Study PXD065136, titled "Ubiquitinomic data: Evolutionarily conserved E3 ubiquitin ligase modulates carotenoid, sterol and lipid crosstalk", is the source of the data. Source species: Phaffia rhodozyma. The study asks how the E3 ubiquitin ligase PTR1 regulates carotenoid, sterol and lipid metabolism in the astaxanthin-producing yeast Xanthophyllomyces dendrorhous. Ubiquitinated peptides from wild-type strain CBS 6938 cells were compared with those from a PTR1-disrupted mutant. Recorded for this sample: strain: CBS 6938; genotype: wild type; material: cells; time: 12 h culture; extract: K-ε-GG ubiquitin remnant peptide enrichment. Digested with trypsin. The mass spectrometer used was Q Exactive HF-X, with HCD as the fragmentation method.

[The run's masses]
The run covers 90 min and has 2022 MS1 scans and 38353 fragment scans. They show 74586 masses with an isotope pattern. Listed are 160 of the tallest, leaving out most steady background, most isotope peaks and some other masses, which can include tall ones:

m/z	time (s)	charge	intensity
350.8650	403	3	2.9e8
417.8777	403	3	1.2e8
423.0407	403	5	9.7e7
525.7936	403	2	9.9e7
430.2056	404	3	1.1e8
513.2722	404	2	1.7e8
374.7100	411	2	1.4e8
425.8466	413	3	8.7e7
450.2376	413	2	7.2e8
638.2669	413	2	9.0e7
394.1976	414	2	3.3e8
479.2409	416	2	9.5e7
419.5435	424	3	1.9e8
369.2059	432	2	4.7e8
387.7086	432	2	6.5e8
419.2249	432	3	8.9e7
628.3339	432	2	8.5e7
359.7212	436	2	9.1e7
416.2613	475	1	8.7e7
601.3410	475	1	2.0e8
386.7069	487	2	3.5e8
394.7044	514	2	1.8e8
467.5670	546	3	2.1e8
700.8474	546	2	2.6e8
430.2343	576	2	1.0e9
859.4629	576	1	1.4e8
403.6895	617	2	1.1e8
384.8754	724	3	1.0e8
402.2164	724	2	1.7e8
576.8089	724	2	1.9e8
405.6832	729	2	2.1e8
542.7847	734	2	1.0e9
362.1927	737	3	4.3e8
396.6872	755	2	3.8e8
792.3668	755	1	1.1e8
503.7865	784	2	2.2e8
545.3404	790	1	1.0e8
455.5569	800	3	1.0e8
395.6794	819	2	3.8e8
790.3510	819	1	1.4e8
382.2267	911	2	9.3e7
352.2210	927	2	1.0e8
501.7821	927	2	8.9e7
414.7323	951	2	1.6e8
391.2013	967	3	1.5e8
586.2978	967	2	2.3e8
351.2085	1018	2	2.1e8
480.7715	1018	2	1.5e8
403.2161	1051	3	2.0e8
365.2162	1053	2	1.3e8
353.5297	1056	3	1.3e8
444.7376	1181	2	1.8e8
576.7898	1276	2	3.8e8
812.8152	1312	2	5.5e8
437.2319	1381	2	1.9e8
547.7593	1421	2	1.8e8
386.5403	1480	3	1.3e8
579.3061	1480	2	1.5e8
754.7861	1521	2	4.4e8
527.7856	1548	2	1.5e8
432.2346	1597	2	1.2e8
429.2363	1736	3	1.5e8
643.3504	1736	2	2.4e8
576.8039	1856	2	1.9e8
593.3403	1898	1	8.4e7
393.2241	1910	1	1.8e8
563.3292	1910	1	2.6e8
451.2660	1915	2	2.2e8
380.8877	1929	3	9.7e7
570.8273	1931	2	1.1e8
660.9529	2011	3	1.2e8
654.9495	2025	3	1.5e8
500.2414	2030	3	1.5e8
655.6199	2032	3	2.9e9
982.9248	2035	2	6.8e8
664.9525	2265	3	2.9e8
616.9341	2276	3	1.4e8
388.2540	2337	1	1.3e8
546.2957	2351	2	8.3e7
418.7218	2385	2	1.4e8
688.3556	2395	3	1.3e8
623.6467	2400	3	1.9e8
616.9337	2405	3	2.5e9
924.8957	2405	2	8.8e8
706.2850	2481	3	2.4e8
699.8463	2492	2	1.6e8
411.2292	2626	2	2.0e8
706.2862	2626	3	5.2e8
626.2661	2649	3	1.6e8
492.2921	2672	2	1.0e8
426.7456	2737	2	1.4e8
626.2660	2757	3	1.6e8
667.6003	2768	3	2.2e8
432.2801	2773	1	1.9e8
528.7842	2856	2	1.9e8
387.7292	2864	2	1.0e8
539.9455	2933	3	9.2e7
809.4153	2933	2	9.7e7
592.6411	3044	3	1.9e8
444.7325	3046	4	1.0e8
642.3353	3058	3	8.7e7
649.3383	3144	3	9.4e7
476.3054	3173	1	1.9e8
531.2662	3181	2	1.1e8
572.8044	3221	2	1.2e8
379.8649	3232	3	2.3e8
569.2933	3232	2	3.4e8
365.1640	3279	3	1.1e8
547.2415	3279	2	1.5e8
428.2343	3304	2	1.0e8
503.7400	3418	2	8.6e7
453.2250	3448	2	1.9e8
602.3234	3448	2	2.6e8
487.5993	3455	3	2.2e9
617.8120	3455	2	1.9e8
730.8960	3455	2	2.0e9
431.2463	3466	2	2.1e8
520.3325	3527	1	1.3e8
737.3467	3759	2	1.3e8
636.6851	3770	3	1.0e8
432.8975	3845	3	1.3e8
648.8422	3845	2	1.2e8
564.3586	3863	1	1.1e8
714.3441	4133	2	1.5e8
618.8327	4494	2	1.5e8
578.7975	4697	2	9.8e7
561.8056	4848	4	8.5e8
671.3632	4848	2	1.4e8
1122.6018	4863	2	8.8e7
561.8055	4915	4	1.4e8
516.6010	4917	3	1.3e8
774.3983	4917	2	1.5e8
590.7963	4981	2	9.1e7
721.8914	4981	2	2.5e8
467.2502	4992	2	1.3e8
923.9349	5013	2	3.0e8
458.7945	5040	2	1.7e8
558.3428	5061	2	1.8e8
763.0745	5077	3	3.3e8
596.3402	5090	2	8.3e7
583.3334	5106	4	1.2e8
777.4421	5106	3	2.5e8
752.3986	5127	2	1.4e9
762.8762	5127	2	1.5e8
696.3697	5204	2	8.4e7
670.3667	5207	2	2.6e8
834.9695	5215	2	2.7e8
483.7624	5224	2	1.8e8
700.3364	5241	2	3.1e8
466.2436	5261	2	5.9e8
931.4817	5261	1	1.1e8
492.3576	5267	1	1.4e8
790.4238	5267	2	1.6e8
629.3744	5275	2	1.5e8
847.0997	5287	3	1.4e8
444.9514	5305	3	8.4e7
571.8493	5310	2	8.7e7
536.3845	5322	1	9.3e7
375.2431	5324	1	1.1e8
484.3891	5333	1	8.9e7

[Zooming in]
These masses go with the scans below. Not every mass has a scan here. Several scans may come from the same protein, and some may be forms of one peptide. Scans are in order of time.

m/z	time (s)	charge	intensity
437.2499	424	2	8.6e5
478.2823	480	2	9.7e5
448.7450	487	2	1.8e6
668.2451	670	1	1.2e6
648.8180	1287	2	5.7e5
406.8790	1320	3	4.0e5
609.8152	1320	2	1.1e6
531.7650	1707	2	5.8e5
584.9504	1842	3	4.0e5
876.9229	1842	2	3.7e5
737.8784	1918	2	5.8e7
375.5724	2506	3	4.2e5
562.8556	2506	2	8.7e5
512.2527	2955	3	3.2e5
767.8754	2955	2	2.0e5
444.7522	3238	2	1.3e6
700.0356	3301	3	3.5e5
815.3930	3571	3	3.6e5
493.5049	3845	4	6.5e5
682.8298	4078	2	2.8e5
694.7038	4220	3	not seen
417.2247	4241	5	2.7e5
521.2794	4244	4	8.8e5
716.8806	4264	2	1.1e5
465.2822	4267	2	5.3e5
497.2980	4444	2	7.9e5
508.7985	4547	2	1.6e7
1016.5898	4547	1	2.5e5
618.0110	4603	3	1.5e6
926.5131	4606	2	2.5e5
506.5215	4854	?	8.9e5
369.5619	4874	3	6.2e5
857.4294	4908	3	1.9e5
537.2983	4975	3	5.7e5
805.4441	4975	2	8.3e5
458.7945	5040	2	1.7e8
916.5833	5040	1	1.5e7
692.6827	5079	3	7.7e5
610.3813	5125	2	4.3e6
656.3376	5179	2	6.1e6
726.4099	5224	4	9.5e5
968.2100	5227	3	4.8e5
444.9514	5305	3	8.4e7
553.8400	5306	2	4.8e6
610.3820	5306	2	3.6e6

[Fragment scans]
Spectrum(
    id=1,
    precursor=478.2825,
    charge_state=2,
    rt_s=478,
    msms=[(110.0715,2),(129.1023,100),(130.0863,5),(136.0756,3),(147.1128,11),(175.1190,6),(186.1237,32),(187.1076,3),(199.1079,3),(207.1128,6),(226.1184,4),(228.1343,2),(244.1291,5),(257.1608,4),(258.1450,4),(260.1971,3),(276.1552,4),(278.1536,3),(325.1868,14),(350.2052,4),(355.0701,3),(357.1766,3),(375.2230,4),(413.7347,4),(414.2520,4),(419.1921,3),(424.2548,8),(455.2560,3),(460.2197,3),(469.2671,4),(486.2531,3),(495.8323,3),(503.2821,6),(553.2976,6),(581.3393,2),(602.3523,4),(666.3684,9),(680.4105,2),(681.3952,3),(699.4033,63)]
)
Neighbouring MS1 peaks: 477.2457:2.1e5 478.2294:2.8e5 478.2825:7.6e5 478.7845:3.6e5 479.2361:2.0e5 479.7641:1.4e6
Interpretation: AGKPVQVEK
Confidence: very strong
Not ruled out: none in contention
Explained peaks: 129.10: y(1)-H2O, 130.09: y(1)-NH3, 147.11: y(1), 257.16: b(3), 258.15: y(2)-H2O, 276.16: y(2), 325.19: internal PVQ, 350.21: y(6)²⁺, 357.18: internal QVE, 375.22: y(3), 414.25: y(7)²⁺, 424.25: internal PVQV, 486.25: y(4)-NH3, 503.28: y(4), 553.30: internal PVQVE, 581.34: b(6), 602.35: y(5), 680.41: b(7), 681.40: y(6)-H2O, 699.40: y(6)

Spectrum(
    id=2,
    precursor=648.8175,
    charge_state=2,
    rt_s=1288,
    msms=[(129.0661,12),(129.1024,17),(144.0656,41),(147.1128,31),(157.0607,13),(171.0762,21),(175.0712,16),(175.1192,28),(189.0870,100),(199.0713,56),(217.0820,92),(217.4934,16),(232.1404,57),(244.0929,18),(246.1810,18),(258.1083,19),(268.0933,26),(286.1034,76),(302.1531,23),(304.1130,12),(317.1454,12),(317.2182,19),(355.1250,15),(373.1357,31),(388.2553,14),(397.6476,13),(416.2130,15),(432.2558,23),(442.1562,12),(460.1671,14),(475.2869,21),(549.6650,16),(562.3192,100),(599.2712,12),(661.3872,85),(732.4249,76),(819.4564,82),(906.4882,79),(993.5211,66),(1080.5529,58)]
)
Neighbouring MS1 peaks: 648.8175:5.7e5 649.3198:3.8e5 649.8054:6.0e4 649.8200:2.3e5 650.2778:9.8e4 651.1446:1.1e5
Interpretation: DTSSSSAVSSAAVK
Confidence: very strong
Not ruled out: none in contention
Explained peaks: 129.10: y(1)-H2O, 147.11: y(1), 157.06: internal SS-H2O, 175.07: internal SS, 189.09: a(2), 199.07: b(2)-H2O, 217.08: b(2), 246.18: y(2), 286.10: b(3)-H2O, 304.11: b(3), 317.15: internal SSAA, 317.22: y(3), 373.14: b(4)-H2O, 388.26: y(4), 460.17: b(5)-H2O, 475.29: y(5), 562.32: y(6), 661.39: y(7), 732.42: y(8), 819.46: y(9), 906.49: y(10), 993.52: y(11), 1080.55: y(12)

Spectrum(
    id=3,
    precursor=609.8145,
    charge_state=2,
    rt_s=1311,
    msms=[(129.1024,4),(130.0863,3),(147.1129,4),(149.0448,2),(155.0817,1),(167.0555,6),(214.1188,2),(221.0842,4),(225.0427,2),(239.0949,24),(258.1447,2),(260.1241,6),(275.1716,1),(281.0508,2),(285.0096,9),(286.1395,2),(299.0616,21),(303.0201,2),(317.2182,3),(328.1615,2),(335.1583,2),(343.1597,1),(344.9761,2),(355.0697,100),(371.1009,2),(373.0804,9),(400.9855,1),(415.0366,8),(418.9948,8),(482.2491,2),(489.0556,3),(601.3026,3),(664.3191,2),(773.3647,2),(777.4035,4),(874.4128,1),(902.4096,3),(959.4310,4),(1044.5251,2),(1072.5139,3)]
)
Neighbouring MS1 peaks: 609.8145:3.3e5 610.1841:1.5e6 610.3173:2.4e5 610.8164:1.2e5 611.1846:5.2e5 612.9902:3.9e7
Interpretation: RGGPNYQEGLK
Confidence: strong
Not ruled out: none in contention
Explained peaks: 129.10: y(1)-H2O, 130.09: y(1)-NH3, 147.11: y(1), 317.22: y(3), 482.25: b(5), 601.30: p-NH3²⁺, 773.36: b(7), 874.41: a(8), 902.41: b(8), 959.43: b(9), 1044.53: a(10), 1072.51: b(10)

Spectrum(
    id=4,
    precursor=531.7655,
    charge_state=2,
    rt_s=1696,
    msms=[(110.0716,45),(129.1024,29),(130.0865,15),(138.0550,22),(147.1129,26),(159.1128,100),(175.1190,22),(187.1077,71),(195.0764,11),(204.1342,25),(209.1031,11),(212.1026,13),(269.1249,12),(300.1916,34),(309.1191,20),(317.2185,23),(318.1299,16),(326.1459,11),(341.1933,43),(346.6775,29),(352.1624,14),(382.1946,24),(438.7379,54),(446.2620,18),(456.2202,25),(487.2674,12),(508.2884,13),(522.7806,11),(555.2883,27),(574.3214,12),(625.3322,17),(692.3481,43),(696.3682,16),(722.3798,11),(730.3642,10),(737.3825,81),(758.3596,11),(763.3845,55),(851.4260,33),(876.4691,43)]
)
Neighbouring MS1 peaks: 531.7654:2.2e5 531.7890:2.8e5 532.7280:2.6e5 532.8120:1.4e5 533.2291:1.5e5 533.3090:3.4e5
Relative to scan 3, this peptide measures about 156.10 Da lighter. The peaks in common include that scan's y(1) and y(3). Shifted by that mass: scan 3's b(5) to 326.15 (b(4) here).
Interpretation: GGPNYQEGLK
Confidence: very strong
Not ruled out: none in contention
Explained peaks: 129.10: y(1)-H2O, 130.09: y(1)-NH3, 147.11: y(1), 212.10: b(3), 269.12: internal GPN, 300.19: y(3)-NH3, 309.12: b(4)-NH3, 317.22: y(3), 326.15: b(4), 446.26: y(4), 574.32: y(5), 737.38: y(6), 851.43: y(7)

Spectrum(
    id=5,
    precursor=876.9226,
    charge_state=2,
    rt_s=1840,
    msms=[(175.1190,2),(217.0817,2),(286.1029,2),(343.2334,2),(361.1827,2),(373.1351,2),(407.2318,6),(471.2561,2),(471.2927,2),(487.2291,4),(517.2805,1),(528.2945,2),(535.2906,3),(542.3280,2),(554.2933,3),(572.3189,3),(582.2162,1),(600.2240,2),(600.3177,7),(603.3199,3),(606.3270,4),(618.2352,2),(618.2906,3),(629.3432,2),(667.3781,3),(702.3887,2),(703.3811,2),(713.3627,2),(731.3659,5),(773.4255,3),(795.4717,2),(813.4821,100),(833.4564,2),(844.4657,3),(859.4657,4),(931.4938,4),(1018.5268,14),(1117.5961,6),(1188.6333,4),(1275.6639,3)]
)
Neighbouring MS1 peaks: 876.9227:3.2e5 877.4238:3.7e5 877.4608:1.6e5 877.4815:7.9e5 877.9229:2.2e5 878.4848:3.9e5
Relative to scan 2, the neutral mass is about 456.21 Da heavier. Shared peaks include that scan's b(2). Moved by the same mass: that scan's y(1) to 603.32 (y(4) here), y(2) to 702.39 (y(5) here), y(3) to 773.43 (y(6) here), y(4) to 844.47 (y(7) here), y(5) to 931.49 (y(8) here).
Interpretation: DTSSSSAVSSAAVK[GG]ADR
Confidence: very strong
Not ruled out: none in contention
Explained peaks: 175.12: y(1), 217.08: b(2), 286.10: b(3)-H2O, 361.18: y(3), 373.14: b(4)-H2O, 603.32: y(4), 618.24: b(7)-H2O, 702.39: y(5), 773.43: y(6), 844.47: y(7), 931.49: y(8), 1018.53: y(9), 1117.60: y(10), 1188.63: y(11), 1275.66: y(12)

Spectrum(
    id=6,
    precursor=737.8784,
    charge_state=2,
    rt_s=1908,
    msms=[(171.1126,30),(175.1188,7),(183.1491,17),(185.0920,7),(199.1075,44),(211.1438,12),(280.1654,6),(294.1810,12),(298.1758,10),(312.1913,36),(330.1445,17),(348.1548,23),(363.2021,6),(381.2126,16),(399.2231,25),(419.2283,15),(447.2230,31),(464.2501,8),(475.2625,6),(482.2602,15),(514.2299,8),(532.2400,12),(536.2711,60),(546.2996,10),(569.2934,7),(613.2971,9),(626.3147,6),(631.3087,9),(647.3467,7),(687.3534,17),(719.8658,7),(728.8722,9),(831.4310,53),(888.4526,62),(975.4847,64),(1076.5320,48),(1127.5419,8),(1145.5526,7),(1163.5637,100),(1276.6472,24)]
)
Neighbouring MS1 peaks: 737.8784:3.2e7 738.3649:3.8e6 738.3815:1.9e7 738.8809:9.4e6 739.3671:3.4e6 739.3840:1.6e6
Interpretation: TPISTSGPSTASNVR
Confidence: very strong
Not ruled out: none in contention
Explained peaks: 171.11: a(2), 175.12: y(1), 183.15: internal PI-CO, 185.09: internal PS, 199.11: b(2), 211.14: internal PI, 280.17: internal PIS-H2O, 294.18: b(3)-H2O, 298.18: internal PIS, 312.19: b(3), 381.21: b(4)-H2O, 399.22: b(4), 475.26: y(4), 482.26: b(5)-H2O, 546.30: y(5), 569.29: b(6)-H2O, 626.31: b(7)-H2O, 647.35: y(6), 687.35: y(14)²⁺, 728.87: p-H2O²⁺, 831.43: y(8), 888.45: y(9), 975.48: y(10), 1076.53: y(11), 1145.55: y(12)-H2O, 1163.56: y(12), 1276.65: y(13)

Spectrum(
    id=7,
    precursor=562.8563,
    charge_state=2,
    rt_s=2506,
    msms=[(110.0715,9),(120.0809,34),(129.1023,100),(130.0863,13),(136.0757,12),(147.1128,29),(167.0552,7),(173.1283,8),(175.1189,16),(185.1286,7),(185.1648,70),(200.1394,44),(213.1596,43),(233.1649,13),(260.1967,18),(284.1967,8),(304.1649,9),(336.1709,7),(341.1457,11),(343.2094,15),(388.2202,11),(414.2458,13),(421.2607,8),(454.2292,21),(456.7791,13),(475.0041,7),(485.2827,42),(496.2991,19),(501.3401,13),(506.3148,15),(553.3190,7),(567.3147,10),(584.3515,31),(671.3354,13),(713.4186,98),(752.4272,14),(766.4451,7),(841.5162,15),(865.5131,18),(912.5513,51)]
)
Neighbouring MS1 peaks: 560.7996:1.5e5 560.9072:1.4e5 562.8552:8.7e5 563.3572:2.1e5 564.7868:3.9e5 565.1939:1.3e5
Interpretation: LVAKPDQLIK
Confidence: very strong
Not ruled out: none in contention
Explained peaks: 129.10: y(1)-H2O, 130.09: y(1)-NH3, 147.11: y(1), 185.16: a(2), 200.14: internal AK, 213.16: b(2), 260.20: y(2), 284.20: b(3), 341.15: internal PDQ, 421.26: y(7)²⁺, 454.23: internal PDQL, 456.78: y(8)²⁺, 501.34: y(4), 506.31: y(9)²⁺, 567.31: internal PDQLI, 713.42: y(6), 752.43: b(7), 841.52: y(7), 865.51: b(8), 912.55: y(8)

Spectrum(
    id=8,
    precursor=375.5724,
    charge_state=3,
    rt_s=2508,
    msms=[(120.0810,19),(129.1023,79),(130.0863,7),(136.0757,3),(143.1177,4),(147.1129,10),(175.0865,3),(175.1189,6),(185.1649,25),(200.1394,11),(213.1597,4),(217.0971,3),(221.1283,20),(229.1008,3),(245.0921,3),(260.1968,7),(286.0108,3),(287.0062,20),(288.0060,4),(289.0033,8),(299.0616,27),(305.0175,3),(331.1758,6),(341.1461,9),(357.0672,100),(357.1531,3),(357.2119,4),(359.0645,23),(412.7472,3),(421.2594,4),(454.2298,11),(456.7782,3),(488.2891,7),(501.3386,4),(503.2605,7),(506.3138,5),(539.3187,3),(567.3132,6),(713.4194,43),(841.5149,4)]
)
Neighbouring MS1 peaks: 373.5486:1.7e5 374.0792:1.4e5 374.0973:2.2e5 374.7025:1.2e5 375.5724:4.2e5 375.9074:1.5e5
Same neutral mass as scan 7, at another charge and at about the same time. The peaks in common include scan 7's y(1), y(2), y(4), y(6), y(7), y(7)²⁺, y(8)²⁺ and y(9)²⁺.
Interpretation: LVAKPDQLIK
Confidence: very strong
Not ruled out: none in contention
Explained peaks: 129.10: y(1)-H2O, 130.09: y(1)-NH3, 147.11: y(1), 185.16: a(2), 213.16: b(2), 260.20: y(2), 341.15: internal PDQ, 357.21: y(6)²⁺, 412.75: y(7)-NH3²⁺, 421.26: y(7)²⁺, 454.23: internal PDQL, 456.78: y(8)²⁺, 501.34: y(4), 506.31: y(9)²⁺, 567.31: internal PDQLI, 713.42: y(6), 841.51: y(7)

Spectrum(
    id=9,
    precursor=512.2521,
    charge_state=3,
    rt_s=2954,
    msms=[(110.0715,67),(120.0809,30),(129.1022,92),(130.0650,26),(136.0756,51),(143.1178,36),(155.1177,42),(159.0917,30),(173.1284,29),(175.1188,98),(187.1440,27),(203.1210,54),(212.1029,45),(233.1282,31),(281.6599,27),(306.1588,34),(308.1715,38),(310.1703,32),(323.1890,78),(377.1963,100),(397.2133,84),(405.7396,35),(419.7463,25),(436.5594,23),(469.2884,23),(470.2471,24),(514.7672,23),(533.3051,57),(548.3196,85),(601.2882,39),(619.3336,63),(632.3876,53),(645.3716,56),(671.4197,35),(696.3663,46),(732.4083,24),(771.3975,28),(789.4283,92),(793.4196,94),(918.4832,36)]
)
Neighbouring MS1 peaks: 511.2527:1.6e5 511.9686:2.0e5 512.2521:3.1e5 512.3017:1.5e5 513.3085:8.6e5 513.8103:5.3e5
Compared with scan 4, this peptide measures about 472.22 Da heavier. Recurring here: that scan's b(3). Moved by the same mass: that scan's y(1) to 619.33 (y(4) here), y(4) to 918.48 (y(7) here).
Interpretation: GGPNYQEGLK[GG]AMR
Confidence: very strong
Not ruled out: none in contention
Explained peaks: 136.08: immonium Y, 175.12: y(1), 212.10: b(3), 306.16: y(2), 310.17: y(4)²⁺, 377.20: y(3), 514.77: y(8)-H2O²⁺, 619.33: y(4), 918.48: y(7)
Apparently also in the isolation window: KPHAVVIGSPPLYR/3 at m/z 511.97, with 548.32: y(4), 632.39: b(6), 645.37: y(5), 789.43: y(7)

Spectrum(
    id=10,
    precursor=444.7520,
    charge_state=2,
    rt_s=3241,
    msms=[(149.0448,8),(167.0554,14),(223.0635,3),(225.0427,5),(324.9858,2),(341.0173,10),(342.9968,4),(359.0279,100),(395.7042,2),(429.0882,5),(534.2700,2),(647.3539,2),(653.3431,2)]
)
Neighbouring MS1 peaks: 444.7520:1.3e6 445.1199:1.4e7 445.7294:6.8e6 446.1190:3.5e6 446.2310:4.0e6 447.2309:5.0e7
Interpretation: AGLLC[Carbamidomethyl]LNK
Confidence: strong
Not ruled out: none in contention
Explained peaks: 534.27: y(4), 647.35: y(5)

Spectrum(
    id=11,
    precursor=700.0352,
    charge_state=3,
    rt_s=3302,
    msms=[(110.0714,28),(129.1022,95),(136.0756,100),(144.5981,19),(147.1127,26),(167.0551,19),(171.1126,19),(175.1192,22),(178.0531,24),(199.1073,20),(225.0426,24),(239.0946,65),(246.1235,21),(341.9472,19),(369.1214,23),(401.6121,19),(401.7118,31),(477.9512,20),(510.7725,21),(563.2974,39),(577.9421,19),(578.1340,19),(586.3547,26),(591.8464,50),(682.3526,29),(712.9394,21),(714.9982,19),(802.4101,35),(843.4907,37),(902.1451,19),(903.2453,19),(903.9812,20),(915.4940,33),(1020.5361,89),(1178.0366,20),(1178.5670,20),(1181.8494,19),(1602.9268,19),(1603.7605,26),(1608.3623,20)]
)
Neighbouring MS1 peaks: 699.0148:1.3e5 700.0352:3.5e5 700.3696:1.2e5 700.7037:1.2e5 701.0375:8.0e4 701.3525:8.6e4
Interpretation: KTPSVAAM[Oxidation]IYPFGGHHIQK
Confidence: weak
Not ruled out: none in contention
Explained peaks: 110.07: immonium H, 129.10: y(1)-H2O, 136.08: immonium Y, 147.11: y(1), 199.11: b(4)-NH3²⁺, 401.71: b(8)²⁺, 510.77: y(9)²⁺, 802.41: b(8), 915.49: b(9), 1020.54: y(9)

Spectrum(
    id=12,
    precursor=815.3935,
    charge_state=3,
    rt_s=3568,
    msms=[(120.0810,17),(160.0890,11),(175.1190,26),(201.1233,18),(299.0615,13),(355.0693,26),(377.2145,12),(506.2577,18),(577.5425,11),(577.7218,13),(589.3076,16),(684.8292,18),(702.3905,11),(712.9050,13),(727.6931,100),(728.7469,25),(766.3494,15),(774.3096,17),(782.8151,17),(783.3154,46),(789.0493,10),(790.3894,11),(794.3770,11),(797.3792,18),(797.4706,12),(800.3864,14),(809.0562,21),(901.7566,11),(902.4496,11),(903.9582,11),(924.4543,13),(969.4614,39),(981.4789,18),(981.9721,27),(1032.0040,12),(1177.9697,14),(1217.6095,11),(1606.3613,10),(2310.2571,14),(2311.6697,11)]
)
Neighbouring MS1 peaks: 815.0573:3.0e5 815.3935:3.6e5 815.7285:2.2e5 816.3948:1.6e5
Interpretation: FDTTGGPVSGRPSYRPFDETTR picked at isotope +1
Confidence: weak
Not ruled out: none in contention
Explained peaks: 120.08: immonium F, 175.12: y(1), 377.21: y(3), 506.26: y(4), 684.83: y(11)²⁺, 727.69: y(20)³⁺, 809.06: p-H2O³⁺, 924.45: y(16)-NH3²⁺, 969.46: b(18)²⁺, 981.48: y(18)-NH3²⁺, 981.97: y(18)-NH3²⁺+i, 1032.00: y(19)-NH3²⁺

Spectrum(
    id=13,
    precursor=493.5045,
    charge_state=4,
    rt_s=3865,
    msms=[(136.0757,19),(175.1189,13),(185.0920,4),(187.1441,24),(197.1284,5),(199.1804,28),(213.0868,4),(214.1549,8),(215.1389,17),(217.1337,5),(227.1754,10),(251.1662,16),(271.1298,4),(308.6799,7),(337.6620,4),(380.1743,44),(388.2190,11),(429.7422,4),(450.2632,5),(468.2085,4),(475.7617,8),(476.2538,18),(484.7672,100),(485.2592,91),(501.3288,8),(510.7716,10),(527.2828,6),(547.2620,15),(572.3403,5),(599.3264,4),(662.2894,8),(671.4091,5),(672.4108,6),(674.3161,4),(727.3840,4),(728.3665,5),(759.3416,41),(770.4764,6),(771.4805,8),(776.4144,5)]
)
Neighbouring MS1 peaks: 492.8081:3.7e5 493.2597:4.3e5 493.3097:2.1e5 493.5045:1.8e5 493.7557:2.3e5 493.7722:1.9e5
Interpretation: TPSVAAM[Oxidation]IYPFGGHHIQK picked at isotope +1
Confidence: very weak
Not ruled out: none in contention
Explained peaks: 136.08: immonium Y, 510.77: y(9)²⁺, 527.28: b(6), 674.32: b(7), 776.41: y(7)

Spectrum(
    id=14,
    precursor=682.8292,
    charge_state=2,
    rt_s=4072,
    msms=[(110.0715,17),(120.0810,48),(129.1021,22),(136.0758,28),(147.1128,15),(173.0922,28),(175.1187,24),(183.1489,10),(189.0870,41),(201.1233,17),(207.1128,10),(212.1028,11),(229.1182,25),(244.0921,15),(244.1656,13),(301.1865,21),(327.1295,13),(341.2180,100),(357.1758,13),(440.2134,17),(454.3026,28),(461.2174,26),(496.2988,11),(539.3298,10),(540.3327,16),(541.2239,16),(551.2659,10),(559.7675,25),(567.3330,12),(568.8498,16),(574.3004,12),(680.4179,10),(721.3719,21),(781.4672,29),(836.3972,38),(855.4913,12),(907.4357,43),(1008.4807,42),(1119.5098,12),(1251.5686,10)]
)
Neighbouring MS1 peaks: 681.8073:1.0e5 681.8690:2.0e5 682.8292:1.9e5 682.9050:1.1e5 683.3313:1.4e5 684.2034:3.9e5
Interpretation: LDQTADFLC[Carbamidomethyl]GPK
Confidence: very strong
Not ruled out: none in contention
Explained peaks: 120.08: immonium F, 129.10: y(1)-H2O, 147.11: y(1), 173.09: internal TA, 201.12: a(2), 229.12: b(2), 244.09: internal DQ, 244.17: y(2), 301.19: y(3), 357.18: b(3), 440.21: b(4)-H2O, 461.22: y(4), 559.77: y(10)-H2O²⁺, 574.30: y(5), 721.37: y(6), 836.40: y(7), 907.44: y(8), 1008.48: y(9), 1119.51: y(10)-NH3, 1251.57: y(11)

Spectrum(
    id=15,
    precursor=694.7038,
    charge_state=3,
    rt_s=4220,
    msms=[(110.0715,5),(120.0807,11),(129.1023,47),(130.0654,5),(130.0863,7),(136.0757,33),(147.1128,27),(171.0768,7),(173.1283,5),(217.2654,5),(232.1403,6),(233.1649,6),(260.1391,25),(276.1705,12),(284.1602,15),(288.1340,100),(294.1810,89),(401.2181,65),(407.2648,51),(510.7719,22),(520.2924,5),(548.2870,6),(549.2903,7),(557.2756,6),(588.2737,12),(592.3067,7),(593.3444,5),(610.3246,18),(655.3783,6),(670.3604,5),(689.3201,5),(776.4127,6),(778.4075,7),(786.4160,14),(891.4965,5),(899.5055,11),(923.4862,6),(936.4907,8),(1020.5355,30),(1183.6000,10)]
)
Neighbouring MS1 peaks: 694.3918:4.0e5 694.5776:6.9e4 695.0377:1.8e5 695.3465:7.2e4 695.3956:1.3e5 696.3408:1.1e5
Interpretation: KTPSVAAMIYPFGGHHIQK
Confidence: strong
Not ruled out: none in contention
Explained peaks: 110.07: immonium H, 120.08: immonium F, 129.10: y(1)-H2O, 130.09: y(1)-NH3, 136.08: immonium Y, 147.11: y(1), 284.16: b(6)-NH3²⁺, 510.77: y(9)²⁺, 557.28: internal PSVAAM, 592.31: y(10)²⁺, 655.38: b(7), 776.41: y(7), 786.42: b(8), 899.51: b(9), 923.49: y(8), 1020.54: y(9), 1183.60: y(10)

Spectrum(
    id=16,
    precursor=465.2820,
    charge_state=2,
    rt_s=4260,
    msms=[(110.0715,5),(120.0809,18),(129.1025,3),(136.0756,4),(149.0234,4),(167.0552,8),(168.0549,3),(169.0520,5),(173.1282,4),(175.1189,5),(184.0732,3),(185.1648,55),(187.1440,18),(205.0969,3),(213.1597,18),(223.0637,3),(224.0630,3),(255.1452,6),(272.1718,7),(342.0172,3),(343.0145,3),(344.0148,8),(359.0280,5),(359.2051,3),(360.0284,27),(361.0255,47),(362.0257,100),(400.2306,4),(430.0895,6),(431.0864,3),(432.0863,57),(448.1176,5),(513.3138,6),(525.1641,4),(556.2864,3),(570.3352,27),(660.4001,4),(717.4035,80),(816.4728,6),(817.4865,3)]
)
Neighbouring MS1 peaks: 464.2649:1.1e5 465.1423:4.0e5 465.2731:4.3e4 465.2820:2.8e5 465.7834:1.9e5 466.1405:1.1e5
Interpretation: LVFGLQPR
Confidence: very strong
Not ruled out: none in contention
Explained peaks: 120.08: immonium F, 175.12: y(1), 185.16: a(2), 205.10: internal FG, 213.16: b(2), 255.15: y(2)-NH3, 272.17: y(2), 359.21: y(6)²⁺, 400.23: y(3), 513.31: y(4), 570.34: y(5), 717.40: y(6), 816.47: y(7)

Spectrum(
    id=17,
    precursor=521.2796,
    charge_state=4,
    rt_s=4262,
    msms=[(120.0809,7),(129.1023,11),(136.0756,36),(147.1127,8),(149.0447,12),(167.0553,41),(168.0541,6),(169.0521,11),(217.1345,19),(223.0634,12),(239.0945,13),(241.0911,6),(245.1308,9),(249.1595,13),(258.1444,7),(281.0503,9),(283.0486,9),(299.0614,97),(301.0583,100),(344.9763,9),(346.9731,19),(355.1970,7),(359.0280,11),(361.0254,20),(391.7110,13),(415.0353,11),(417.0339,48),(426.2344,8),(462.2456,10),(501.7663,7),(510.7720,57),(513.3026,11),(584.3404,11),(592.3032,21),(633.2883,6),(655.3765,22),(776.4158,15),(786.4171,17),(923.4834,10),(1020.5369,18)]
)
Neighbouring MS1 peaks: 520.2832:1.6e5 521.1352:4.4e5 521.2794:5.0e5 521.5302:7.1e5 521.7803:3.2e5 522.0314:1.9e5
The same neutral mass as scan 15, in a different charge state. Shared peaks include that scan's b(7), b(8), y(1), y(7), y(8), y(9), y(9)²⁺ and y(10)²⁺.
Interpretation: KTPSVAAMIYPFGGHHIQK
Confidence: very strong
Not ruled out: none in contention
Explained peaks: 120.08: immonium F, 129.10: y(1)-H2O, 136.08: immonium Y, 147.11: y(1), 258.14: y(2)-NH3, 355.20: internal PSVA, 426.23: internal PSVAA, 462.25: y(8)²⁺, 510.77: y(9)²⁺, 513.30: b(5), 584.34: b(6), 592.30: y(10)²⁺, 633.29: internal PFGGHH, 655.38: b(7), 776.42: y(7), 786.42: b(8), 923.48: y(8), 1020.54: y(9)

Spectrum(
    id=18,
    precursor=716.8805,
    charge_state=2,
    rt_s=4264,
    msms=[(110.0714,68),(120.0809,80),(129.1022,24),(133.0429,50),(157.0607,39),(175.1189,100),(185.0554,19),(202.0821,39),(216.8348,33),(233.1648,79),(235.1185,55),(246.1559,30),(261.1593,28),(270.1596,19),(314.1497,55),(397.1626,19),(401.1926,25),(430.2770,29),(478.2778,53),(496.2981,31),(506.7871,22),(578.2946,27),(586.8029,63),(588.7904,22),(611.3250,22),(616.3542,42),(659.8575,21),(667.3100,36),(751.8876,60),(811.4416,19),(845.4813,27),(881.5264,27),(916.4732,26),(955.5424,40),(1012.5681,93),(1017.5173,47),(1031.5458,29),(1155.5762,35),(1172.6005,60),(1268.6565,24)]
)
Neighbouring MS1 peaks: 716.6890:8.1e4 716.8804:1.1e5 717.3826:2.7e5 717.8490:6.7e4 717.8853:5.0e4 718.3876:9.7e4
Interpretation: FLC[Carbamidomethyl]GPK[GG]WAIAR
Confidence: very strong
Not ruled out: none in contention
Explained peaks: 120.08: immonium F, 133.04: immonium C(cam), 175.12: y(1), 233.16: a(2), 246.16: y(2), 261.16: b(2), 430.28: y(4), 478.28: y(7)²⁺, 506.79: y(8)²⁺, 578.29: y(9)-NH3²⁺, 586.80: y(9)²⁺, 616.35: y(5), 955.54: y(7), 1012.57: y(8), 1155.58: y(9)-NH3, 1172.60: y(9), 1268.66: y(10)-NH3

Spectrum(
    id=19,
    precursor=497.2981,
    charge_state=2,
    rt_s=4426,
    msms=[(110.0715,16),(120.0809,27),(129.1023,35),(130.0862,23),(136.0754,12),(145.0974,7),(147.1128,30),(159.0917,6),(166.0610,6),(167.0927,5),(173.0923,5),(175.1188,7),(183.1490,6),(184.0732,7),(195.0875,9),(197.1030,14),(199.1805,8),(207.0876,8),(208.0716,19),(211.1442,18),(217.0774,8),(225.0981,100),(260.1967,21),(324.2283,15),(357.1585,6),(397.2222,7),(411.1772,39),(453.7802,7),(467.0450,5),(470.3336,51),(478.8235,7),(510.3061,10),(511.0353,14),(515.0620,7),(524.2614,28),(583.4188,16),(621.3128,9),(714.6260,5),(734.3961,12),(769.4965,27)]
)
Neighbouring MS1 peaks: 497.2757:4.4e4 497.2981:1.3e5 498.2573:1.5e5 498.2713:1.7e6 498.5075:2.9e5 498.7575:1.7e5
Interpretation: SHWLPLIK
Confidence: very strong
Not ruled out: none in contention
Explained peaks: 110.07: immonium H, 129.10: y(1)-H2O, 130.09: y(1)-NH3, 147.11: y(1), 159.09: immonium W, 183.15: internal LP-CO, 197.10: a(2), 207.09: b(2)-H2O, 211.14: internal LP, 225.10: b(2), 260.20: y(2), 324.23: internal LPL, 397.22: internal WLP, 411.18: b(3), 453.78: y(7)²⁺, 470.33: y(4), 510.31: internal WLPL, 524.26: b(4), 583.42: y(5), 621.31: b(5), 734.40: b(6), 769.50: y(6)

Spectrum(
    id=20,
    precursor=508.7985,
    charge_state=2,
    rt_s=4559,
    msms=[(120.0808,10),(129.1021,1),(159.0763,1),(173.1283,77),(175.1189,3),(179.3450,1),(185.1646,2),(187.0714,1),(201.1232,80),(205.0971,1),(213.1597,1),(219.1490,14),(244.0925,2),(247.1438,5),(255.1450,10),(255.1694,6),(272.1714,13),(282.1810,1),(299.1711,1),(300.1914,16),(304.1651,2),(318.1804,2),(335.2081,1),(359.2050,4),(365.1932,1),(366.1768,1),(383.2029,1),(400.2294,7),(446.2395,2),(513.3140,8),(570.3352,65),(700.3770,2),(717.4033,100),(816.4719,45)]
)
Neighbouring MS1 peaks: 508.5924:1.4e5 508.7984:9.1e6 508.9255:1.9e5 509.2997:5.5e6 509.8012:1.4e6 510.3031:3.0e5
Against scan 16, this peptide measures about 87.03 Da heavier. The peaks in common include that scan's y(1), y(2), y(3), y(4), y(5), y(6), y(6)²⁺ and y(7). Moved by the same mass: that scan's b(2) to 300.19 (b(3) here).
Interpretation: SLVFGLQPR
Confidence: very strong
Not ruled out: none in contention
Explained peaks: 120.08: immonium F, 173.13: a(2), 175.12: y(1), 185.16: internal LV-CO, 201.12: b(2), 205.10: internal FG, 213.16: internal LV, 219.15: internal VF-CO, 247.14: internal VF, 255.15: y(2)-NH3, 272.17: y(2), 282.18: b(3)-H2O, 299.17: internal GLQ, 300.19: b(3), 304.17: internal VFG, 318.18: internal FGL, 359.21: y(6)²⁺, 383.20: y(3)-NH3, 400.23: y(3), 446.24: internal FGLQ, 513.31: y(4), 570.34: y(5), 700.38: y(6)-NH3, 717.40: y(6), 816.47: y(7)

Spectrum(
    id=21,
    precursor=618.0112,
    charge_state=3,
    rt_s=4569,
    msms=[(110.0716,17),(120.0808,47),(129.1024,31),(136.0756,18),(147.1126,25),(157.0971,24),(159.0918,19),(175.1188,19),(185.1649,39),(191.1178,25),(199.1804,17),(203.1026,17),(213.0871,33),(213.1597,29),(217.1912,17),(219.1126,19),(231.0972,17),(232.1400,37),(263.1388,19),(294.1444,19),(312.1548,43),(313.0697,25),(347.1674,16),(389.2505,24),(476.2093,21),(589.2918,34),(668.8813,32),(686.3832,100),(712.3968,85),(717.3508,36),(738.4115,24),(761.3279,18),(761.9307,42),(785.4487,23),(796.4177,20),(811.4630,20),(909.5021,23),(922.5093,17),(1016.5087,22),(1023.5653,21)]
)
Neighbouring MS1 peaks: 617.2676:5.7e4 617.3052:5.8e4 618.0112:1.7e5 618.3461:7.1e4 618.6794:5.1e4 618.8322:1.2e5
Interpretation: ETVVSSLLTHVPAEK[GG]K
Confidence: very strong
Not ruled out: none in contention
Explained peaks: 110.07: immonium H, 129.10: y(1)-H2O, 147.11: y(1), 203.10: a(2), 213.09: b(2)-H2O, 231.10: b(2), 312.15: b(3)-H2O, 389.25: y(2), 668.88: y(11)²⁺, 686.38: y(5), 712.40: y(12)²⁺, 761.93: y(13)²⁺, 785.45: y(6), 811.46: y(14)²⁺, 922.51: y(7), 1023.57: y(8)

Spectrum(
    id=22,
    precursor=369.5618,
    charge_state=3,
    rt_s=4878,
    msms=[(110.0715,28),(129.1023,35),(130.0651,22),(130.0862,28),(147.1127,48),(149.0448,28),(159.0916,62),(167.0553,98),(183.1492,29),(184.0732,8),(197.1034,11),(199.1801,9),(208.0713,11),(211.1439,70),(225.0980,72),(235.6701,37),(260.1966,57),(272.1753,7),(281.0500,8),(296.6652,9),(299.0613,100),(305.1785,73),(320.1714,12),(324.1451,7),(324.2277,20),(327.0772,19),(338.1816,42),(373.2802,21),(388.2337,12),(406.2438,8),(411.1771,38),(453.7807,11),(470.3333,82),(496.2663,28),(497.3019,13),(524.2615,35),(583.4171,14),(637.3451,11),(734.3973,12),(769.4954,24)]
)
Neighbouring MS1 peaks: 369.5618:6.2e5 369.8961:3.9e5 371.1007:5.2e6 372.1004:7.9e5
Compared with scan 19, the neutral mass is about 113.08 Da heavier. Recurring here: scan 19's y(1), y(2), y(4), y(5), y(6) and y(7)²⁺. Shifted by that mass: that scan's b(2) to 338.18 (b(3) here), b(3) to 524.26 (b(4) here), b(4) to 637.35 (b(5) here), b(5) to 734.40 (b(6) here).
Interpretation: LSHWLPLIK
Confidence: very strong
Not ruled out: none in contention
Explained peaks: 110.07: immonium H, 129.10: y(1)-H2O, 130.09: y(1)-NH3, 147.11: y(1), 159.09: immonium W, 183.15: internal LP-CO, 197.10: internal SH-CO, 211.14: internal LP, 225.10: internal SH, 235.67: y(4)²⁺, 260.20: y(2), 320.17: b(3)-H2O, 324.15: internal HW, 324.23: internal LPL, 338.18: b(3), 373.28: y(3), 411.18: internal SHW, 453.78: y(7)²⁺, 470.33: y(4), 496.27: a(4), 497.30: y(8)²⁺, 524.26: b(4), 583.42: y(5), 637.35: b(5), 734.40: b(6), 769.50: y(6)

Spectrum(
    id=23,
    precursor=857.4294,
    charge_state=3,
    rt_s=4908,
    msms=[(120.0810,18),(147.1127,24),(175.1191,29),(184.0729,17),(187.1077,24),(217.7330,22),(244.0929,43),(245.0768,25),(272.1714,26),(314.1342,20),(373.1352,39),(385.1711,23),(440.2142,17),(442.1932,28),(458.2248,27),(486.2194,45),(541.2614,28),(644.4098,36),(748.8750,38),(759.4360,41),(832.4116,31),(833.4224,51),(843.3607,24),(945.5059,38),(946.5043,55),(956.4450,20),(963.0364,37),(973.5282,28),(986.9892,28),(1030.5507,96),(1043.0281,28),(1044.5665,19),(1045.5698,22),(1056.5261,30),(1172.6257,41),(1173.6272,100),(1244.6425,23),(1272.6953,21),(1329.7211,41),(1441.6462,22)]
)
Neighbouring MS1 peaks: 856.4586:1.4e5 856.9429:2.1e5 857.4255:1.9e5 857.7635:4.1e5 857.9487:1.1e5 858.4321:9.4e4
Interpretation: AGDEILFTHEGGVDVGDVDAK[GG]ALK
Confidence: strong
Not ruled out: none in contention
Explained peaks: 120.08: immonium F, 147.11: y(1), 244.09: b(3), 373.14: b(4), 458.22: a(5), 486.22: b(5), 644.41: y(5), 759.44: y(6), 973.53: y(8), 1030.55: y(9), 1043.03: y(19)²⁺, 1244.64: y(11), 1441.65: b(14)

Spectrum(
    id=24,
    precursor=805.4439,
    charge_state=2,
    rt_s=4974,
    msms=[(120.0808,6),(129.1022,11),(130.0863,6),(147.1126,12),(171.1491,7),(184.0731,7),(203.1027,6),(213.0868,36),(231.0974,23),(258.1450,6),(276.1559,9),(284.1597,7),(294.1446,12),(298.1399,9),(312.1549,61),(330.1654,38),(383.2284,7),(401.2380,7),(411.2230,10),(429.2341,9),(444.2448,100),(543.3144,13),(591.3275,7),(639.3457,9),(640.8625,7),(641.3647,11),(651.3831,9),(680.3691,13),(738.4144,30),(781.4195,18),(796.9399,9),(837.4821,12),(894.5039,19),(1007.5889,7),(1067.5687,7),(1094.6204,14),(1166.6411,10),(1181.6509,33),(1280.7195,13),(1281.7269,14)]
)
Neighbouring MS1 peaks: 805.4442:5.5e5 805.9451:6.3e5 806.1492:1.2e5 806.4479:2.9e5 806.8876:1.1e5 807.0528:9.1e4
Against scan 21, the neutral mass is about 242.14 Da lighter. The peaks in common include scan 21's b(2) and y(1). Moved by the same mass, divided by the ion's charge: scan 21's y(5) to 444.24 (y(4) here), y(6) to 543.31 (y(5) here), y(7) to 680.37 (y(6) here), y(8) to 781.42 (y(7) here), y(12)²⁺ to 591.33 (y(11)²⁺ here).
Interpretation: ETVVSSLLTHVPAEK
Confidence: very strong
Not ruled out: none in contention
Explained peaks: 129.10: y(1)-H2O, 130.09: y(1)-NH3, 147.11: y(1), 203.10: a(2), 213.09: b(2)-H2O, 231.10: b(2), 258.15: y(2)-H2O, 276.16: y(2), 298.14: internal PAE, 312.15: b(3)-H2O, 330.17: b(3), 401.24: a(4), 411.22: b(4)-H2O, 429.23: b(4), 444.24: y(4), 543.31: y(5), 591.33: y(11)²⁺, 640.86: y(12)²⁺, 641.36: y(12)²⁺+i, 680.37: y(6), 781.42: y(7), 894.50: y(8), 1007.59: y(9), 1067.57: b(10), 1094.62: y(10), 1166.64: b(11), 1181.65: y(11), 1280.72: y(12), 1281.73: y(12)+i

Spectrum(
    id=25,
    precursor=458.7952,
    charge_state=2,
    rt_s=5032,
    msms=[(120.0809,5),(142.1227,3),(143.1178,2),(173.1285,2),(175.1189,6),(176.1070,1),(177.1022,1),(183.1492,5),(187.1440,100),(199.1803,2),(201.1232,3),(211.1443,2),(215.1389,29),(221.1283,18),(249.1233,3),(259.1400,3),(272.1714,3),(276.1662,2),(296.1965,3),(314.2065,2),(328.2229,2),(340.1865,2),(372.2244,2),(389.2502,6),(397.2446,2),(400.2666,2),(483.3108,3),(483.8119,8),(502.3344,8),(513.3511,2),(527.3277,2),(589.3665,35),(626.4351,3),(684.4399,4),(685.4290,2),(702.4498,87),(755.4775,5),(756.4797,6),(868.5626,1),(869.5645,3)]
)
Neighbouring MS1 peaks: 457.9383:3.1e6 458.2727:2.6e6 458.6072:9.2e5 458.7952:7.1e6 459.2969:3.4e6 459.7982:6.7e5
Interpretation: TILSLITR
Confidence: very strong
Not ruled out: none in contention
Explained peaks: 173.13: internal LS-CO, 175.12: y(1), 187.14: a(2), 201.12: internal LS, 215.14: b(2), 259.14: y(2)-NH3, 276.17: y(2), 296.20: internal ILS-H2O, 314.21: internal ILS, 328.22: b(3), 372.22: y(3)-NH3, 389.25: y(3), 397.24: b(4)-H2O, 502.33: y(4), 589.37: y(5), 684.44: y(6)-H2O, 685.43: y(6)-NH3, 702.45: y(6)
Apparently also in the isolation window: TFASPIELLKPR/3 at m/z 457.94, with 249.12: b(2), 272.17: y(2), 400.27: y(3), 513.35: y(4), 626.44: y(5), 755.48: y(6), 868.56: y(7)

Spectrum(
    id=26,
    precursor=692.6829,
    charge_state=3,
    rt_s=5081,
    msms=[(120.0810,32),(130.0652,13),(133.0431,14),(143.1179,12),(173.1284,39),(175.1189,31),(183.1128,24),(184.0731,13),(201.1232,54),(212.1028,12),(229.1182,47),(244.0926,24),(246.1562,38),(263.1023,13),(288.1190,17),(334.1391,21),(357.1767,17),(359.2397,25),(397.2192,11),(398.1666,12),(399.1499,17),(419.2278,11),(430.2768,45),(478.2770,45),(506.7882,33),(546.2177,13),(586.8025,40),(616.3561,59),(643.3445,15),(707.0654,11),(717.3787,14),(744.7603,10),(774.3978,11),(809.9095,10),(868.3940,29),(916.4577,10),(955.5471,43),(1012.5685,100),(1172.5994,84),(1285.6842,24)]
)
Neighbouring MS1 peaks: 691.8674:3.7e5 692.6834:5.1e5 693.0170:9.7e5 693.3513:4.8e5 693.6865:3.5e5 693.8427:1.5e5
Against scan 18, the neutral mass is about 643.28 Da heavier. Recurring here: that scan's y(4), y(5), y(7), y(7)²⁺, y(8), y(8)²⁺, y(9) and y(9)²⁺.
Interpretation: LDQTADFLC[Carbamidomethyl]GPK[GG]WAIAR
Confidence: very strong
Not ruled out: none in contention
Explained peaks: 120.08: immonium F, 133.04: immonium C(cam), 175.12: y(1), 201.12: a(2), 229.12: b(2), 244.09: internal DQ, 246.16: y(2), 263.10: internal DF, 288.12: internal TAD, 334.14: internal ADF, 357.18: b(3), 359.24: y(3), 397.22: internal GPK[GG], 430.28: y(4), 478.28: y(7)²⁺, 506.79: y(8)²⁺, 586.80: y(9)²⁺, 616.36: y(5), 643.34: y(10)²⁺, 774.40: y(12)²⁺, 809.91: y(13)²⁺, 955.55: y(7), 1012.57: y(8), 1172.60: y(9), 1285.68: y(10)

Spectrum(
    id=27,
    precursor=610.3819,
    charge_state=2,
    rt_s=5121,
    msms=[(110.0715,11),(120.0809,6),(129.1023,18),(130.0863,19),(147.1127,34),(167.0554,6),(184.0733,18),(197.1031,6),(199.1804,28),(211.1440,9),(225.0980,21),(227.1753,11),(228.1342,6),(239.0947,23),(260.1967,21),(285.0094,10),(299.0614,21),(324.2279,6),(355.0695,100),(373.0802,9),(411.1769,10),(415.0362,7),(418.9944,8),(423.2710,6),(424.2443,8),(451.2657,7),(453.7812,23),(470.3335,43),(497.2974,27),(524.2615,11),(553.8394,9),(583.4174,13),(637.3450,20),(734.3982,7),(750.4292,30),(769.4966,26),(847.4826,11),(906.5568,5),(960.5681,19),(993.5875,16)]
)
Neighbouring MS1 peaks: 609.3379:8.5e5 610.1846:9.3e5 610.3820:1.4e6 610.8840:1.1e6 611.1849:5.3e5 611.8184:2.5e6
Compared with scan 22, this peptide measures about 113.09 Da heavier. The peaks in common include scan 22's y(1), y(2), y(4), y(5), y(6), y(7)²⁺ and y(8)²⁺. Moved by the same mass: that scan's b(3) to 451.27 (b(4) here), b(4) to 637.35 (b(5) here), b(5) to 750.43 (b(6) here), b(6) to 847.48 (b(7) here).
Interpretation: LLSHWLPLIK
Confidence: very strong
Not ruled out: none in contention
Explained peaks: 110.07: immonium H, 129.10: y(1)-H2O, 130.09: y(1)-NH3, 147.11: y(1), 197.10: internal SH-CO, 199.18: a(2), 211.14: internal LP, 225.10: internal SH, 227.18: b(2), 260.20: y(2), 324.23: internal LPL, 411.18: internal SHW, 423.27: a(4), 424.24: b(7)²⁺, 451.27: b(4), 453.78: y(7)²⁺, 470.33: y(4), 497.30: y(8)²⁺, 524.26: internal LSHW, 553.84: y(9)²⁺, 583.42: y(5), 637.35: b(5), 750.43: b(6), 769.50: y(6), 847.48: b(7), 906.56: y(7), 960.57: b(8), 993.59: y(8)

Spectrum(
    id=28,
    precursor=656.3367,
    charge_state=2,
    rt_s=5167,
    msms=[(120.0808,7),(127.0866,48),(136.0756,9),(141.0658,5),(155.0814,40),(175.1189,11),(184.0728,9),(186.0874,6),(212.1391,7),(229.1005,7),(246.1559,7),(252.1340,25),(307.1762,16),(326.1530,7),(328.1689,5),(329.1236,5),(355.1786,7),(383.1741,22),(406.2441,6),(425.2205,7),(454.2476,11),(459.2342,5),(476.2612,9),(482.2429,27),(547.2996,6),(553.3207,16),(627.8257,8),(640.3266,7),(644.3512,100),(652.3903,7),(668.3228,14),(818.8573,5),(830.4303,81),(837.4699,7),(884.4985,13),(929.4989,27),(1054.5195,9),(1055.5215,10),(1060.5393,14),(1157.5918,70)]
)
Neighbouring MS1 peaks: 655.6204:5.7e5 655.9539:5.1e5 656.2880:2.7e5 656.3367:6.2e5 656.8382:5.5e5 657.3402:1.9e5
Interpretation: GPPMVWPAPFGR
Confidence: very strong
Not ruled out: none in contention
Explained peaks: 120.08: immonium F, 127.09: a(2), 155.08: b(2), 175.12: y(1), 229.10: internal PM, 252.13: b(3), 326.15: internal PPM, 328.17: internal PMV, 355.18: a(4), 383.17: b(4), 425.22: internal PPMV, 454.25: a(5), 459.23: y(4)-NH3, 476.26: y(4), 482.24: b(5), 547.30: y(5), 627.83: y(11)²⁺, 640.33: a(6), 644.35: y(6), 668.32: b(6), 830.43: y(7), 929.50: y(8), 1060.54: y(9), 1157.59: y(10)
Apparently also in the isolation window: GGAGSGGGSC[Carbamidomethyl]YGC[Carbamidomethyl]GQVGHLAR/3 at m/z 655.62, with 186.09: b(3), 246.16: y(2), 553.32: y(5), 652.39: y(6), 837.47: y(8), 1054.52: y(10)

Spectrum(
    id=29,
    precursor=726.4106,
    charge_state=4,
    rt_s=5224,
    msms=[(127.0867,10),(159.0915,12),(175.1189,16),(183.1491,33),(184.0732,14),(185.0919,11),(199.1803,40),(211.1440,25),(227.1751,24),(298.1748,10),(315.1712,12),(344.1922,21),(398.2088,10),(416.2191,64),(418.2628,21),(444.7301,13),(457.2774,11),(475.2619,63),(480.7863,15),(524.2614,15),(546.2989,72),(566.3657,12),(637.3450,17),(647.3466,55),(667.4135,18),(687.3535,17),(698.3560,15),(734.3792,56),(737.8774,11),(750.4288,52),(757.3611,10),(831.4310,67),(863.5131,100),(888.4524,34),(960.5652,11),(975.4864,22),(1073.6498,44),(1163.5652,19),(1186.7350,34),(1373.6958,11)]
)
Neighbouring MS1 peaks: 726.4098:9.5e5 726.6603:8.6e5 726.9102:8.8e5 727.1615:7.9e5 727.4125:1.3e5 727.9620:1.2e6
Compared with scan 6, the neutral mass is about 1427.87 Da heavier. Shared peaks include that scan's y(4), y(5), y(6), y(8), y(9), y(10), y(12) and y(14)²⁺.
Interpretation: LLLSHWLPLIK[GG]TPISTSGPSTASNVR
Confidence: very strong
Not ruled out: none in contention
Explained peaks: 159.09: immonium W, 175.12: y(1), 183.15: internal LP-CO, 185.09: internal PS, 199.18: a(2), 211.14: internal LP, 227.18: b(2), 298.17: internal PIS, 315.17: y(6)-H2O²⁺, 344.19: internal K[GG]T, 416.22: y(8)²⁺, 444.73: y(9)²⁺, 457.28: internal IK[GG]T, 475.26: y(4), 480.79: b(8)²⁺, 524.26: internal LSHW, 546.30: y(5), 566.37: internal PLIK[GG], 647.35: y(6), 667.41: internal PLIK[GG]T, 687.35: y(14)²⁺, 734.38: y(7), 737.88: y(15)²⁺, 750.43: b(6), 831.43: y(8), 863.51: b(7), 888.45: y(9), 960.57: b(8), 975.49: y(10), 1073.65: b(9), 1163.57: y(12), 1186.74: b(10), 1373.70: y(14)

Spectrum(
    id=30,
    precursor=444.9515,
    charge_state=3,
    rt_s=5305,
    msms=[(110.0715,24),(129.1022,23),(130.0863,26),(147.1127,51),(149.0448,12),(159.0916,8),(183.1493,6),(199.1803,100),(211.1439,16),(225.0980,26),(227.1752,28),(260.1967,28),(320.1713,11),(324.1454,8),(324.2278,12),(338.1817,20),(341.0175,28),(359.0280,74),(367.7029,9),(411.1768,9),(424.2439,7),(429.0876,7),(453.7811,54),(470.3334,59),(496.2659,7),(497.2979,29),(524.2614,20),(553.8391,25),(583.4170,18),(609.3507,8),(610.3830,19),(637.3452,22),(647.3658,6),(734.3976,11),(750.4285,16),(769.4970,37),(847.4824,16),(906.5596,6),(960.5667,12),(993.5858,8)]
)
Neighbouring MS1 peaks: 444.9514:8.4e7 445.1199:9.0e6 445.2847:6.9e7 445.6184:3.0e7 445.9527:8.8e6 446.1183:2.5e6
Compared with scan 27, this peptide measures about 113.08 Da heavier. Shared peaks include that scan's y(4), y(5), y(6), y(7), y(7)²⁺, y(8), y(8)²⁺ and y(9)²⁺. Moved by the same mass: scan 27's b(5) to 750.43 (b(6) here), b(7) to 960.57 (b(8) here).
Interpretation: LLLSHWLPLIK
Confidence: very strong
Not ruled out: none in contention
Explained peaks: 110.07: immonium H, 129.10: y(1)-H2O, 130.09: y(1)-NH3, 147.11: y(1), 159.09: immonium W, 183.15: internal LP-CO, 199.18: a(2), 211.14: internal LP, 225.10: internal SH, 227.18: b(2), 260.20: y(2), 320.17: internal LSH-H2O, 324.15: internal HW, 324.23: internal LPL, 338.18: internal LSH, 411.18: internal SHW, 453.78: y(7)²⁺, 470.33: y(4), 497.30: y(8)²⁺, 524.26: internal LSHW, 553.84: y(9)²⁺, 583.42: y(5), 610.38: y(10)²⁺, 750.43: b(6), 769.50: y(6), 906.56: y(7), 960.57: b(8), 993.59: y(8)

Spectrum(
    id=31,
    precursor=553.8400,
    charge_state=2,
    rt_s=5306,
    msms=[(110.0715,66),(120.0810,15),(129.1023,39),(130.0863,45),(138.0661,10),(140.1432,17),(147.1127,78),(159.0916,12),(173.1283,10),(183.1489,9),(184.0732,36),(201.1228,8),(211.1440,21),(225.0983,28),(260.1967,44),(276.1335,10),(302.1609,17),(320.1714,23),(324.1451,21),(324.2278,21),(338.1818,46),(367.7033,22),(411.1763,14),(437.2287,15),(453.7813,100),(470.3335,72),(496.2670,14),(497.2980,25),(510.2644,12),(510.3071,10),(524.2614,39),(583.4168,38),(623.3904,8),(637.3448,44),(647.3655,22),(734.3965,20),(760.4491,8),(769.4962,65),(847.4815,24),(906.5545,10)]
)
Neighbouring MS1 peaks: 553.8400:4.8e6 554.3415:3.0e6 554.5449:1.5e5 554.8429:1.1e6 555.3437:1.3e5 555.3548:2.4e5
The same neutral mass as scan 22, in a different charge state, but 7 min later. Recurring here: that scan's b(6), y(1), y(2), y(4), y(5), y(6), y(7)²⁺ and y(8)²⁺.
Interpretation: LSHWLPLIK
Confidence: very strong
Not ruled out: none in contention
Explained peaks: 110.07: immonium H, 129.10: y(1)-H2O, 130.09: y(1)-NH3, 147.11: y(1), 159.09: immonium W, 173.13: a(2), 183.15: internal LP-CO, 201.12: b(2), 211.14: internal LP, 225.10: internal SH, 260.20: y(2), 320.17: b(3)-H2O, 324.15: internal HW, 324.23: internal LPL, 338.18: b(3), 367.70: b(6)²⁺, 411.18: internal SHW, 437.23: internal HWL, 453.78: y(7)²⁺, 470.33: y(4), 496.27: a(4), 497.30: y(8)²⁺, 510.31: internal WLPL, 524.26: b(4), 583.42: y(5), 637.34: b(5), 734.40: b(6), 769.50: y(6), 847.48: b(7), 906.55: y(7)

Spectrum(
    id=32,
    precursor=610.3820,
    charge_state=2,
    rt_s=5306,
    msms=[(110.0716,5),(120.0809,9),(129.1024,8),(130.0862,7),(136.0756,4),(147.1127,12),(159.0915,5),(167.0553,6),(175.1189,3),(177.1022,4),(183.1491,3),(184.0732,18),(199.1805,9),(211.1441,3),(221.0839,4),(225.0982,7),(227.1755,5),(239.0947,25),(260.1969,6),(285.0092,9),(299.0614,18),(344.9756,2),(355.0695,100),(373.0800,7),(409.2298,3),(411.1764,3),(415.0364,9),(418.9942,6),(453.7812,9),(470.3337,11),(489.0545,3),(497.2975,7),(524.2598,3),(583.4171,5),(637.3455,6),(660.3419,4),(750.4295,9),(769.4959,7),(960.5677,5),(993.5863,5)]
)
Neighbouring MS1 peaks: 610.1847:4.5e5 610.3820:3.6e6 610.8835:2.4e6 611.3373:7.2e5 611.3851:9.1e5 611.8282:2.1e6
The same precursor as scan 27, but 3 min later. The peaks in common include scan 27's y(1), y(2), y(4), y(5), y(6), y(7)²⁺, y(8) and y(8)²⁺.
Interpretation: LLSHWLPLIK
Confidence: very strong
Not ruled out: none in contention
Explained peaks: 110.07: immonium H, 129.10: y(1)-H2O, 130.09: y(1)-NH3, 147.11: y(1), 159.09: immonium W, 199.18: a(2), 227.18: b(2), 260.20: y(2), 411.18: internal SHW, 453.78: y(7)²⁺, 470.33: y(4), 497.30: y(8)²⁺, 524.26: internal LSHW, 583.42: y(5), 637.35: b(5), 750.43: b(6), 769.50: y(6), 960.57: b(8), 993.59: y(8)

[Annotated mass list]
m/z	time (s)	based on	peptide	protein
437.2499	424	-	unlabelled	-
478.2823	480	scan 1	AGKPVQVEK	ACL1
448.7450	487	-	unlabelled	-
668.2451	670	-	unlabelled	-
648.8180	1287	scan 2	DTSSSSAVSSAAVK	ACL1
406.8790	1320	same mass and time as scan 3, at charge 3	RGGPNYQEGLK	ACL1
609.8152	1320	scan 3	RGGPNYQEGLK	ACL1
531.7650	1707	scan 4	GGPNYQEGLK	ACL1
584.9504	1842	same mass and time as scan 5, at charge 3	DTSSSSAVSSAAVK[GG]ADR	ACL1
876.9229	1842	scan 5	DTSSSSAVSSAAVK[GG]ADR	ACL1
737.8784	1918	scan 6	TPISTSGPSTASNVR	ACL1
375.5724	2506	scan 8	LVAKPDQLIK	ACL1
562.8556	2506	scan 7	LVAKPDQLIK	ACL1
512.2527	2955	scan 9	GGPNYQEGLK[GG]AMR	ACL1
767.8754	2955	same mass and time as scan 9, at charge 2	GGPNYQEGLK[GG]AMR	ACL1
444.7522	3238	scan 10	AGLLC[Carbamidomethyl]LNK	ACL1
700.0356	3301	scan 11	KTPSVAAM[Oxidation]IYPFGGHHIQK (uncertain)	ACL1, if the peptide is right
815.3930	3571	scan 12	FDTTGGPVSGRPSYRPFDETTR picked at isotope +1 (uncertain)	ACL1, if the peptide is right
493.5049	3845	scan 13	TPSVAAM[Oxidation]IYPFGGHHIQK picked at isotope +1 (only a guess)	ACL1, if the peptide is right
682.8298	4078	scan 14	LDQTADFLC[Carbamidomethyl]GPK	ACL1
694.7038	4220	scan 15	KTPSVAAMIYPFGGHHIQK	ACL1
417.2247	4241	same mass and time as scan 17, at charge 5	KTPSVAAMIYPFGGHHIQK	ACL1
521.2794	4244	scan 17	KTPSVAAMIYPFGGHHIQK	ACL1
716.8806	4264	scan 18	FLC[Carbamidomethyl]GPK[GG]WAIAR	ACL1
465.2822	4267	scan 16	LVFGLQPR	ACL1
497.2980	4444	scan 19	SHWLPLIK	ACL1
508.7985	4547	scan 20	SLVFGLQPR	ACL1
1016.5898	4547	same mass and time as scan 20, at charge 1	SLVFGLQPR	ACL1
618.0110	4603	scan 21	ETVVSSLLTHVPAEK[GG]K	ACL1
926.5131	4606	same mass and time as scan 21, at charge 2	ETVVSSLLTHVPAEK[GG]K	ACL1
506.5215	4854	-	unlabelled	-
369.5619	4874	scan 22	LSHWLPLIK	ACL1
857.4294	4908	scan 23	AGDEILFTHEGGVDVGDVDAK[GG]ALK	ACL1
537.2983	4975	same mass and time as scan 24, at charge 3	ETVVSSLLTHVPAEK	ACL1
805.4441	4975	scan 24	ETVVSSLLTHVPAEK	ACL1
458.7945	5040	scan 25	TILSLITR	ACL1
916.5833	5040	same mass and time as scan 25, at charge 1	TILSLITR	ACL1
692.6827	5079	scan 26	LDQTADFLC[Carbamidomethyl]GPK[GG]WAIAR	ACL1
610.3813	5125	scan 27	LLSHWLPLIK	ACL1
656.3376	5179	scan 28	GPPMVWPAPFGR	ACL1
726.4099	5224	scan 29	LLLSHWLPLIK[GG]TPISTSGPSTASNVR	ACL1
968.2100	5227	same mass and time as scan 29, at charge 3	LLLSHWLPLIK[GG]TPISTSGPSTASNVR	ACL1
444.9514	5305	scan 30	LLLSHWLPLIK	ACL1
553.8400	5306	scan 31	LSHWLPLIK	ACL1
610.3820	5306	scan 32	LLSHWLPLIK	ACL1

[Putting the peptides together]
- Scans 1, 2, 3, 4, 5, 6, 7, 8, 9, 10, 14, 15, 16, 17, 18, 19, 20, 21, 22, 23, 24, 25, 26, 27, 28, 29, 30, 31 and 32: 25 peptides of ATP-citrate synthase (ACL1, A0A0K0NLA0, Phaffia rhodozyma). These scans cover residues 13-38, 70-79, 84-91, 104-112, 143-166, 179-194, 243-288, 366-373, 424-437, 542-550 and 565-583 of its 1150 residues. Scans 11, 12 and 13 may belong here too.